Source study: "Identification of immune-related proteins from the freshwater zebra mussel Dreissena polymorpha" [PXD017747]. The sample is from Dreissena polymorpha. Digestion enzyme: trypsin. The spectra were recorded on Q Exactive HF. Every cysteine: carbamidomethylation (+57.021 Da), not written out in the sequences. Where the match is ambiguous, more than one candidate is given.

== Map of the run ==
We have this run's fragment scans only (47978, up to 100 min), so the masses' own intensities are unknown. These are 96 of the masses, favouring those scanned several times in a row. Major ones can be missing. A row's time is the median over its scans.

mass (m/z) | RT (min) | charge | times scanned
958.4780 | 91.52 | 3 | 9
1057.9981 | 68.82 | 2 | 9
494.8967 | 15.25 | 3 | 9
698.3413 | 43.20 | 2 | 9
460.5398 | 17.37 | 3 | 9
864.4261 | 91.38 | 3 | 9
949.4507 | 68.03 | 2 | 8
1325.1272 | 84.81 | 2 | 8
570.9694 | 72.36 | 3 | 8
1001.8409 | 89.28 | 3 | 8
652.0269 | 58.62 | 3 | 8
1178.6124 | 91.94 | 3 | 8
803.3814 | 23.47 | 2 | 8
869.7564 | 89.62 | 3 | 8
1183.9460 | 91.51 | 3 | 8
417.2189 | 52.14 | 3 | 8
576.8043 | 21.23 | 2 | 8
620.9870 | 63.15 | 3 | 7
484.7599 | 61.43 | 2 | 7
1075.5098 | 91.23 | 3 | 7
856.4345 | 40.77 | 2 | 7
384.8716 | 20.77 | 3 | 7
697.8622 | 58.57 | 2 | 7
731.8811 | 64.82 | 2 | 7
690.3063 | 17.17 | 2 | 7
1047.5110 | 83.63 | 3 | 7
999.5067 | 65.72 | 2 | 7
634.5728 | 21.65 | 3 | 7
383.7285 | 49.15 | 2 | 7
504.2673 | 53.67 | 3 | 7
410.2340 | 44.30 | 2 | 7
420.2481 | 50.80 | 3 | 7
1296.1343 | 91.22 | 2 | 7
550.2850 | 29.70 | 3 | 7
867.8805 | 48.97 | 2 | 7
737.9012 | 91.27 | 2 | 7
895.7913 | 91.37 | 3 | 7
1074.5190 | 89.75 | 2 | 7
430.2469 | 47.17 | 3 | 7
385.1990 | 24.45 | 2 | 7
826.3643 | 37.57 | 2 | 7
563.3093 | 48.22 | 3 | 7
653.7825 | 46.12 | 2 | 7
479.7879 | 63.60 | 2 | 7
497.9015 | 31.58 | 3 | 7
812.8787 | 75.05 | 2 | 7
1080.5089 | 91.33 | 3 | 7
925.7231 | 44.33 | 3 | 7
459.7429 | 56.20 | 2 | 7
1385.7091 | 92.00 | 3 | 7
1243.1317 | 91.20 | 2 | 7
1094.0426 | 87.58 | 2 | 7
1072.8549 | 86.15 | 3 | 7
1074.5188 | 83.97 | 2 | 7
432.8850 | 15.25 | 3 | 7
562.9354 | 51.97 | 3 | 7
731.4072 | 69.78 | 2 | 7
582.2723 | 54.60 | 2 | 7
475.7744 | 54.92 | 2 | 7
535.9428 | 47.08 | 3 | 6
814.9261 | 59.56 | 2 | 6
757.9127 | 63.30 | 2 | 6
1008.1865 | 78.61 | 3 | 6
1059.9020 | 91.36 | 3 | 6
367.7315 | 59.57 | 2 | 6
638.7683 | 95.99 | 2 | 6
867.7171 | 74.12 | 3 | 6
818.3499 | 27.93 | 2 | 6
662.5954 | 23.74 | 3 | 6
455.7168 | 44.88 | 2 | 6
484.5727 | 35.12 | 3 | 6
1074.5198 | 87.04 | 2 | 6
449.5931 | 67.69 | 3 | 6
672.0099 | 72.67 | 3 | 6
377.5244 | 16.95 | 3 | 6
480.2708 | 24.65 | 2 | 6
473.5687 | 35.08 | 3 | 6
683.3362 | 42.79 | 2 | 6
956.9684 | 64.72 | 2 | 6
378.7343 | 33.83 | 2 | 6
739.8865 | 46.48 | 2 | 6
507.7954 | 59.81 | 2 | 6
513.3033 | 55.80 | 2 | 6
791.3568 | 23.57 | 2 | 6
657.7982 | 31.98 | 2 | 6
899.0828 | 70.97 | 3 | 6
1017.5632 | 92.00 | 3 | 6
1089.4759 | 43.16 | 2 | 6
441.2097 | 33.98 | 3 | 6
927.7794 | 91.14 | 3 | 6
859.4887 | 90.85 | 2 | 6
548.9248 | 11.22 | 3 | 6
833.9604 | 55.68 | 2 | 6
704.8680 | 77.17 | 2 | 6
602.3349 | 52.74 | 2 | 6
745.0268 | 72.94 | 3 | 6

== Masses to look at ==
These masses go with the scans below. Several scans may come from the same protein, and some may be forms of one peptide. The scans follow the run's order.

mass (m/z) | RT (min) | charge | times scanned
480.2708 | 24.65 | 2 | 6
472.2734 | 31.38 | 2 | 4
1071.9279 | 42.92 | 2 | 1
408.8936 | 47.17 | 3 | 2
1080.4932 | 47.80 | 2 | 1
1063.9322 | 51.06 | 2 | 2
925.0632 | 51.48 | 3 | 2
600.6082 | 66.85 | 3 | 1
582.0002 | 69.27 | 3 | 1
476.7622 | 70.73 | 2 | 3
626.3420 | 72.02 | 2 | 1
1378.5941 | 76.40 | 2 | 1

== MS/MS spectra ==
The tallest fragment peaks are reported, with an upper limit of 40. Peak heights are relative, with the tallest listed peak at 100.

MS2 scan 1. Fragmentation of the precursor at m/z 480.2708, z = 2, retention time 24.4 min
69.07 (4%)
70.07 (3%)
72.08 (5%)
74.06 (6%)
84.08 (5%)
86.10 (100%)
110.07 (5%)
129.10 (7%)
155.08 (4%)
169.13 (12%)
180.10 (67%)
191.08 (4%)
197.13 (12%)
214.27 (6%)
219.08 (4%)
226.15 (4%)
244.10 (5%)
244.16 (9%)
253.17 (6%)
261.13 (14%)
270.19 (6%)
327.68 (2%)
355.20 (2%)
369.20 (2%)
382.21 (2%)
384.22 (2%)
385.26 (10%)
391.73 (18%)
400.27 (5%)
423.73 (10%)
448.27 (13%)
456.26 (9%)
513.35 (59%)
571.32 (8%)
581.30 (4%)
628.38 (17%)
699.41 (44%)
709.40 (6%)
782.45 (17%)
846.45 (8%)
What each peak is: y2 +PK (244.16), y3 +R (400.27), y4 +L (513.35), y5 +D (628.38), y6 +A (699.41), y7 +M(ox) (846.45), y7^2 (423.73), b2 +IM(ox) (261.13), y1-18 (129.10), y2-18 (226.15), y7-64 (782.45), y7-64^2 (391.73), b2-64 (197.13), parent-64^2 (448.27), internal M(ox)A-28 (191.08), internal M(ox)A (219.08), internal LR (270.19), internal ADLR (456.26), immonium P (70.07), immonium K-17 (84.08), immonium L/I (86.10)
Call: IM(ox)ADLRPK (99%)
From: Alpha-2-macroglobulin (DPMN_107739, A0A9D4K7I7)

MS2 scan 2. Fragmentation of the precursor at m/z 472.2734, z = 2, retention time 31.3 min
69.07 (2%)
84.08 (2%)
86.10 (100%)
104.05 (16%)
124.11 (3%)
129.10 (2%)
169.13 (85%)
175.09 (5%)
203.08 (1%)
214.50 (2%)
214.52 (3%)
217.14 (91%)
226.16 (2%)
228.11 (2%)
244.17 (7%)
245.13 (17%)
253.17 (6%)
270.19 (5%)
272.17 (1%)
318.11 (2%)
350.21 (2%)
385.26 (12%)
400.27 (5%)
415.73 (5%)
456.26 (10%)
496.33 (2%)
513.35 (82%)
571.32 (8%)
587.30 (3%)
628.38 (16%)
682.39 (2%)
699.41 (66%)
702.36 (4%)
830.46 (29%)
Against scan 1, the neutral mass is about 15.99 Da lighter. Recurring here: that scan's y2, y3, y4, y5 and y6. Shifted by that mass, divided by the ion's charge: scan 1's b2 to 245.13, y7 to 830.46, y7^2 to 415.73.
What each peak is: y2 +PK (244.17), y3 +R (400.27), y4 +L (513.35), y5 +D (628.38), y6 +A (699.41), y6^2 (350.21), y7 +M (830.46), y7^2 (415.73), b2 +IM (245.13), y1-18 (129.10), y2-18 (226.16), y4-17 (496.33), y6-17 (682.39), a2 (217.14), internal MA-28 (175.09), internal MA (203.08), internal LR (270.19), internal MAD (318.11), internal ADLR (456.26), immonium K-17 (84.08), immonium L/I (86.10), immonium M (104.05)
Call: IMADLRPK (99%)
From: Alpha-2-macroglobulin (DPMN_107739, A0A9D4K7I7)

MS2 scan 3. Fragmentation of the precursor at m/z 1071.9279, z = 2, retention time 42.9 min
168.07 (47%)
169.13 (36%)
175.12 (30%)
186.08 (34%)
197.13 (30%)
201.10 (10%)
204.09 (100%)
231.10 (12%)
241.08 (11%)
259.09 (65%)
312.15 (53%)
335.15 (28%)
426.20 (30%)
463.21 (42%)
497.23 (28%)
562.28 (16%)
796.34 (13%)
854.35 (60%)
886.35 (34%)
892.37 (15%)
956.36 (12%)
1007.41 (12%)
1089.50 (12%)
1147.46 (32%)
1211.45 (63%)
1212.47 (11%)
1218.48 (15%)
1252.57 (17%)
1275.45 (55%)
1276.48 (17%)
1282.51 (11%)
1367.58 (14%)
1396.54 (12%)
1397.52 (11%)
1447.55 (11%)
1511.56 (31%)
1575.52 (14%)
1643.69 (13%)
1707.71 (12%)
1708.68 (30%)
What each peak is: y1 +R (175.12), y2 +C (335.15), y3 +Q (463.21), y4 +V (562.28), y6 +SM(ox) (796.34), y7 +C (956.36), y10 +GM(ox)D (1275.45), y15^2 (886.35), y17^2 +EI (1007.41), b2 +EE (259.09), y7-64 (892.37), y10-64 (1211.45), y12-64 (1396.54), y13-64 (1511.56), y15-64^2 (854.35), b2-18 (241.08), a2 (231.10), internal PVD (312.15), internal PVDN (426.20), internal PVDNA (497.23)
Call: EEIPVDNAGM(ox)DCSM(ox)VQCR (99%)
From: Alpha-2-macroglobulin (DPMN_107739, A0A9D4K7I7)

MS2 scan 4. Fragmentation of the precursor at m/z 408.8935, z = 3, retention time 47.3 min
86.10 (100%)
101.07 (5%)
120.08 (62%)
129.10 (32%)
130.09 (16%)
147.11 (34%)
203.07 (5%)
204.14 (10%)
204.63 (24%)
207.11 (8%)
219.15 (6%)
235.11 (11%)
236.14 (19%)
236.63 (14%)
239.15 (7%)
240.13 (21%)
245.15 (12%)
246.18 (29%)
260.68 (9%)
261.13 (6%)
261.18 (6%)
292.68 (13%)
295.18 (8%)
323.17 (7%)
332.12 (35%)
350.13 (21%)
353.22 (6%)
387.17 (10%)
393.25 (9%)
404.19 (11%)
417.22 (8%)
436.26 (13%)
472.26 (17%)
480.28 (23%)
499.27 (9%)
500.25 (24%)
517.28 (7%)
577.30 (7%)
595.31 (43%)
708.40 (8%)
What each peak is: y1 +K (147.11), y2 +V (246.18), y3 +F (393.25), y4 +S (480.28), y5 +D (595.31), y6 +L (708.40), b3 +QKM(ox) (404.19), b4 +I (517.28), y1-18 (129.10), y1-17 (130.09), y5-18 (577.30), b2-18 (239.15), b2-17 (240.13), b2-18^2 (120.08), b3-17 (387.17), b4-18 (499.27), b4-17 (500.25), a1 (101.07), internal DS (203.07), internal SF-28 (207.11), internal SF (235.11), internal M(ox)I (261.13), internal DSF-18 (332.12), internal DSF (350.13), immonium L/I (86.10)
Call: QKM(ox)ILDSFVK (99%)
From: Alpha-2-macroglobulin (DPMN_107739, A0A9D4K7I7)

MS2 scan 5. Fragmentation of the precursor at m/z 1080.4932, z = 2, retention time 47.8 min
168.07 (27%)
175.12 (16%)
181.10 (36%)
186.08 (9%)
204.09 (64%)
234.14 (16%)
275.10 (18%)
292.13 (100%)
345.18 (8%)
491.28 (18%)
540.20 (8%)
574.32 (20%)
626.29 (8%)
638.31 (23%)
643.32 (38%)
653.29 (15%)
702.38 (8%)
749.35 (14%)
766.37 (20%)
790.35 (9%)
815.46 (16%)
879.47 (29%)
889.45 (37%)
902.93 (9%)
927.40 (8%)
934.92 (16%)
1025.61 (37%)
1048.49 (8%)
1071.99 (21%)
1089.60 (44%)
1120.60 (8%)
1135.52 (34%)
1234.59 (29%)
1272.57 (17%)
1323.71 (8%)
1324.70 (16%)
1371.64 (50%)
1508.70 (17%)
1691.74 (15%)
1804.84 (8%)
What each peak is: y2 +SK (234.14), y4 +KE (491.28), y5 +M(ox) (638.31), y6 +Q (766.37), y7 +L (879.47), y9 +PI (1089.60), y16^2 (934.92), b2 +YQ (292.13), y3-18 (345.18), y5-64 (574.32), y6-64 (702.38), y6-17 (749.35), y7-64 (815.46), y16-64 (1804.84), y16-64^2 (902.93), b2-17 (275.10), parent-64^2 (1048.49), parent-17^2 (1071.99)
Call: YQLGSDCSCPILQM(ox)KESK (90%)
From: Alpha-2-macroglobulin (DPMN_107739, A0A9D4K7I7)

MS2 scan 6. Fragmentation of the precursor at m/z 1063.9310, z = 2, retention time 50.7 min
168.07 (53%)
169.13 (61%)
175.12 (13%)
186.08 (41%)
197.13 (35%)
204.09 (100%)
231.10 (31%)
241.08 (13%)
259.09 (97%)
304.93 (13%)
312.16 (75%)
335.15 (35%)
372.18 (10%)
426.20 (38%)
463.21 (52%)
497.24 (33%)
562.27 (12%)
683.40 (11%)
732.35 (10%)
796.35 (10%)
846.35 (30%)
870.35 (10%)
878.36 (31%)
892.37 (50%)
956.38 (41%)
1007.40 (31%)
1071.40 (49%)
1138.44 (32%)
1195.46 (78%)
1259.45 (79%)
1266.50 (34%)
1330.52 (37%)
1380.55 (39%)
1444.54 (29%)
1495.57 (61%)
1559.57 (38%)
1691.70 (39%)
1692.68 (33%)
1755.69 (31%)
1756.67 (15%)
Compared with scan 3, this peptide measures about 15.99 Da lighter. Recurring here: scan 3's b2, y1, y2, y3, y4, y6 and y7. Shifted by that mass, divided by the ion's charge: scan 3's y10 to 1259.45, y15^2 to 878.36.
What each peak is: y1 +R (175.12), y2 +C (335.15), y3 +Q (463.21), y4 +V (562.27), y6 +SM(ox) (796.35), y7 +C (956.38), y8 +D (1071.40), y10 +GM (1259.45), y11 +A (1330.52), y12 +N (1444.54), y13 +D (1559.57), y15 +PV (1755.69), y15^2 (878.36), b2 +EE (259.09), b3 +I (372.18), y6-64 (732.35), y7-64 (892.37), y8-64 (1007.40), y9-64 (1138.44), y10-64 (1195.46), y11-64 (1266.50), y12-64 (1380.55), y13-64 (1495.57), y15-64 (1691.70), y15-64^2 (846.35), b2-18 (241.08), a2 (231.10), internal PVD (312.16), internal PVDN (426.20), internal PVDNA (497.24)
Call: EEIPVDNAGMDCSM(ox)VQCR (99%)
From: Alpha-2-macroglobulin (DPMN_107739, A0A9D4K7I7)

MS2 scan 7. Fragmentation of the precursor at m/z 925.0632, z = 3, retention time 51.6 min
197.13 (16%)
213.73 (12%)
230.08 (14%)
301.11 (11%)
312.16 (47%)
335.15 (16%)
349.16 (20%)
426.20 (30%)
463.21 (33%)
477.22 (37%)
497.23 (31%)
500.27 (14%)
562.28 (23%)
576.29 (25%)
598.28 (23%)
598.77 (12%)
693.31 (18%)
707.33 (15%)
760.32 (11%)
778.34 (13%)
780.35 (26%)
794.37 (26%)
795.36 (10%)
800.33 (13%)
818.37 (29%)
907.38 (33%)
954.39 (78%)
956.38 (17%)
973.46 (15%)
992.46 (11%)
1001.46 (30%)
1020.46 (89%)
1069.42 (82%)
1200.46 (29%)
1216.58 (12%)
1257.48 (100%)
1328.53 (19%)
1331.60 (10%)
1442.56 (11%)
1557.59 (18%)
What each peak is: y2 +CR(me) (349.16), y3 +Q (477.22), y4 +V (576.29), y5 +M (707.33), y6 +S (794.37), y7 +C (954.39), y8 +D (1069.42), y9 +M (1200.46), y10 +G (1257.48), y11 +A (1328.53), y12 +N (1442.56), y13 +D (1557.59), b7 (778.34), b8 +E (907.38), b9 +I (1020.46), b11 +PV (1216.58), b12 +D (1331.60), b7-18 (760.32), a9 (992.46), internal PV (197.13), internal DN (230.08), internal DNA (301.11), internal PVD (312.16), internal PVDN (426.20), internal PVDNA (497.23)
Call: TTCGTKEEIPVDNAGMDCSMVQCR(me) (65%); or TTCGTKEEIPVDNAGMD(me)CSMVQCR (15%)
Same sequence; the site is what is uncertain.
From: Alpha-2-macroglobulin (DPMN_107739, A0A9D4K7I7)

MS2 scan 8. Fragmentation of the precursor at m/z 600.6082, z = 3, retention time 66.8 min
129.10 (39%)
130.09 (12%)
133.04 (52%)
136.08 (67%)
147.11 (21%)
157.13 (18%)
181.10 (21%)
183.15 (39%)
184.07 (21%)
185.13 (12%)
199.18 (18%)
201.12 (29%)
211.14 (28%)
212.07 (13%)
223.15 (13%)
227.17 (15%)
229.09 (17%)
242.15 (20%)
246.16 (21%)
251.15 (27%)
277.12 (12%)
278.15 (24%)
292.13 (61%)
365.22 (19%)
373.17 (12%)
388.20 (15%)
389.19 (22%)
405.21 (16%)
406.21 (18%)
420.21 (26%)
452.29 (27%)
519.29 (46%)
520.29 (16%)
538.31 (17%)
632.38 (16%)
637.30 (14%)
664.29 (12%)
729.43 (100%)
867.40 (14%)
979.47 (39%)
Against scan 5, this peptide measures about 360.17 Da lighter. Recurring here: that scan's b2. Moved by the same mass: that scan's y5 to 278.15 (y2 here), y6 to 406.21 (y3 here), y7 to 519.29 (y4 here), y9 to 729.43 (y6 here).
What each peak is: y1 +K (147.11), y2 +M (278.15), y3 +Q (406.21), y4 +L (519.29), y5 +I (632.38), y6 +P (729.43), y6^2 (365.22), b2 +YQ (292.13), b3 +L (405.21), b6 +GSD (664.29), y1-18 (129.10), y1-17 (130.09), y3-17 (389.19), internal PI-28 (183.15), internal IL-28 (199.18), internal PI (211.14), internal IL (227.17), internal QL (242.15), internal LGSD (373.17), internal PILQ (452.29), immonium C(cam) (133.04), immonium Y (136.08)
Call: YQLGSDCSCPILQMK (99%)
From: Alpha-2-macroglobulin (DPMN_107739, A0A9D4K7I7)

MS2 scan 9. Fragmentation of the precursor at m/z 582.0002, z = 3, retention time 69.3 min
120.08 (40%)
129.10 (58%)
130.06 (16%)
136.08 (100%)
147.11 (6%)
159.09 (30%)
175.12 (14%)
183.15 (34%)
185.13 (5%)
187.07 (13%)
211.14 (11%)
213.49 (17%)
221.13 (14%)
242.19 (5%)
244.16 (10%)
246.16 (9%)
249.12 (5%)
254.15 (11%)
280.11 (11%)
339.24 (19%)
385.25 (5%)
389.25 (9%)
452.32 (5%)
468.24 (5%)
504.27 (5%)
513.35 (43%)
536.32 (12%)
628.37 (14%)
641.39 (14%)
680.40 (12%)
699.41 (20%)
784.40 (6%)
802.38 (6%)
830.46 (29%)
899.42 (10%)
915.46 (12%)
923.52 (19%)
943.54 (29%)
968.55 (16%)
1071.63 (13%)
Compared with scan 2, this peptide measures about 800.45 Da heavier. The peaks in common include scan 2's y2, y4, y5, y6 and y7.
What each peak is: y1 +K (147.11), y2 +P (244.16), y4 +LR (513.35), y5 +D (628.37), y6 +A (699.41), y7 +M (830.46), y8 +I (943.54), y9 +K (1071.63), y9^2 (536.32), y11^2 +PI (641.39), b2 +EG (187.07), y1-18 (129.10), internal PI-28 (183.15), internal PI (211.14), internal IK (242.19), internal PIK (339.24), internal PIKI (452.32), immonium Y (136.08)
Call: EGIYPIKIMADLRPK (99%)
From: Alpha-2-macroglobulin (DPMN_107739, A0A9D4K7I7)

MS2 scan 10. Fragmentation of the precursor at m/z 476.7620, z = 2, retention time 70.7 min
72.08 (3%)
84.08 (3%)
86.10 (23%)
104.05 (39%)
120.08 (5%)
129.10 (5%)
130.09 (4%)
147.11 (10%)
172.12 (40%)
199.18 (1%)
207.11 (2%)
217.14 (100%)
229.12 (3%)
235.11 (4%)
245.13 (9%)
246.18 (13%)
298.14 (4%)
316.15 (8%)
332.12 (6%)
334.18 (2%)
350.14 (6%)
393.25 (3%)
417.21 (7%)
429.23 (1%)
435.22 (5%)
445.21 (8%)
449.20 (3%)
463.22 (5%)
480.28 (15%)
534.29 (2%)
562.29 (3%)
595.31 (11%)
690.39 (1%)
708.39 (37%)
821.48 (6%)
Against scan 4, the neutral mass is about 272.15 Da lighter. Shared peaks include scan 4's y1, y2, y3, y4, y5 and y6. Shifted by that mass: that scan's b4 to 245.13 (b2 here).
What each peak is: y1 +K (147.11), y2 +V (246.18), y3 +F (393.25), y4 +S (480.28), y5 +D (595.31), y6 +L (708.39), y7 +I (821.48), b2 +MI (245.13), y1-18 (129.10), y1-17 (130.09), y6-18 (690.39), a2 (217.14), internal SF-28 (207.11), internal LD (229.12), internal SF (235.11), internal LDS-18 (298.14), internal LDS (316.15), internal DSF-18 (332.12), internal SFV (334.18), internal DSF (350.14), internal ILDS (429.23), internal DSFV (449.20), internal LDSF (463.22), immonium V (72.08), immonium K-17 (84.08), immonium L/I (86.10), immonium M (104.05), immonium F (120.08)
Call: MILDSFVK (99%)
From: Alpha-2-macroglobulin (DPMN_107739, A0A9D4K7I7)

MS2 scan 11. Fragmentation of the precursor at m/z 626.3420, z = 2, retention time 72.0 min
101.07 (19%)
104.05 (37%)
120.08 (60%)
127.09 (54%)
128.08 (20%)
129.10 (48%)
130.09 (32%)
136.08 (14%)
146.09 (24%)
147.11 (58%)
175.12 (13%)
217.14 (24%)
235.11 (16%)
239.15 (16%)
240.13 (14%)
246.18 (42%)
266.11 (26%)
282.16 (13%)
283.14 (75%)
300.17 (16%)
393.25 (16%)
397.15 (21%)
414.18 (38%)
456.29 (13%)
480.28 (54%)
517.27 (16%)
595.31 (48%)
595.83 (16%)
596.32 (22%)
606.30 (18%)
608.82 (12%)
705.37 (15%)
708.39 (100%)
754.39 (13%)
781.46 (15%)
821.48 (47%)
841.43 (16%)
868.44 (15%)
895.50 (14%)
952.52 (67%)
Relative to scan 4, this peptide measures about 27.01 Da heavier. The peaks in common include scan 4's y1, y2, y3, y4, y5 and y6.
What each peak is: y1 +K (147.11), y2 +V (246.18), y3 +F (393.25), y4 +S (480.28), y5 +D (595.31), y6 +L (708.39), y7 +I (821.48), y8 +M (952.52), b2 +QK(carb) (300.17), y1-18 (129.10), y1-17 (130.09), b2-18 (282.16), b2-17 (283.14), b3-17 (414.18), b6-18 (754.39), b7-18 (841.43), a1 (101.07), internal SF (235.11), immonium M (104.05), immonium F (120.08)
Call: QK(carb)MILDSFVK (90%)
From: Alpha-2-macroglobulin (DPMN_107739, A0A9D4K7I7)

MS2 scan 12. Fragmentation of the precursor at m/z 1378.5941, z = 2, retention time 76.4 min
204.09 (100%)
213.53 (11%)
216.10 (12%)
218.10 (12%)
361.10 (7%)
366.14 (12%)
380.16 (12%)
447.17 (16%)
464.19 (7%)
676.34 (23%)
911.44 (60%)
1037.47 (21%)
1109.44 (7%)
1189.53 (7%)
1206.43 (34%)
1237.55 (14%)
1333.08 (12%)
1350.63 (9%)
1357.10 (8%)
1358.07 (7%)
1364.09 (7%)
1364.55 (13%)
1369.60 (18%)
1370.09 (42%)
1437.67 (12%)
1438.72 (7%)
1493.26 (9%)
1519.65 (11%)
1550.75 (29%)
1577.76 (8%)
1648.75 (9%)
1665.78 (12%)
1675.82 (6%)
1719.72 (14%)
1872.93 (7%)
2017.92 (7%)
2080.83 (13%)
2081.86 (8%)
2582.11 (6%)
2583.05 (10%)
What each peak is: y3 +CER (464.19), y5 +LV (676.34), y8 +MTE (1037.47), y10 +AE (1237.55), y11 +I (1350.63), y12 +S (1437.67), y13 +I (1550.75), y14 +D (1665.78), y15^2 +R (911.44), y20^2 (1189.53), b10 (1206.43), b13 +ISI (1519.65), b15 +AE (1719.72), b18 +MTE (2080.83), y3-17 (447.17), y14-17 (1648.75), b3-18 (361.10), parent-18^2 (1369.60), parent-17^2 (1370.09)
Call: MSCPSCPDRDISIAEMTELVCER (99%)
From: Alpha-2-macroglobulin (DPMN_107739, A0A9D4K7I7)

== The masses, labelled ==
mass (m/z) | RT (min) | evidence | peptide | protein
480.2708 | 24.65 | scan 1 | IM(ox)ADLRPK | Alpha-2-macroglobulin (A0A9D4K7I7)
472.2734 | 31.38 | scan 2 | IMADLRPK | Alpha-2-macroglobulin (A0A9D4K7I7)
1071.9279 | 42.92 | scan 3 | EEIPVDNAGM(ox)DCSM(ox)VQCR | Alpha-2-macroglobulin (A0A9D4K7I7)
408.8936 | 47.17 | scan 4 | QKM(ox)ILDSFVK | Alpha-2-macroglobulin (A0A9D4K7I7)
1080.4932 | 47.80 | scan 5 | YQLGSDCSCPILQM(ox)KESK | Alpha-2-macroglobulin (A0A9D4K7I7)
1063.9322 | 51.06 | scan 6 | EEIPVDNAGMDCSM(ox)VQCR | Alpha-2-macroglobulin (A0A9D4K7I7)
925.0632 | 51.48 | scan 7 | TTCGTKEEIPVDNAGMDCSMVQCR(me) (site uncertain) | Alpha-2-macroglobulin (A0A9D4K7I7)
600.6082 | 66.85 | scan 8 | YQLGSDCSCPILQMK | Alpha-2-macroglobulin (A0A9D4K7I7)
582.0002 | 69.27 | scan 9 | EGIYPIKIMADLRPK | Alpha-2-macroglobulin (A0A9D4K7I7)
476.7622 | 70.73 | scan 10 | MILDSFVK | Alpha-2-macroglobulin (A0A9D4K7I7)
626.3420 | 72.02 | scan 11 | QK(carb)MILDSFVK | Alpha-2-macroglobulin (A0A9D4K7I7)
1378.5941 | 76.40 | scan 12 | MSCPSCPDRDISIAEMTELVCER | Alpha-2-macroglobulin (A0A9D4K7I7)

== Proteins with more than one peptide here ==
- Scans 1, 2, 3, 4, 5, 6, 7, 8, 9, 10, 11 and 12: 9 peptides of Alpha-2-macroglobulin (DPMN_107739, A0A9D4K7I7). These scans cover residues 1602-1625, 1637-1659 and 1672-1714 of its 1786 residues.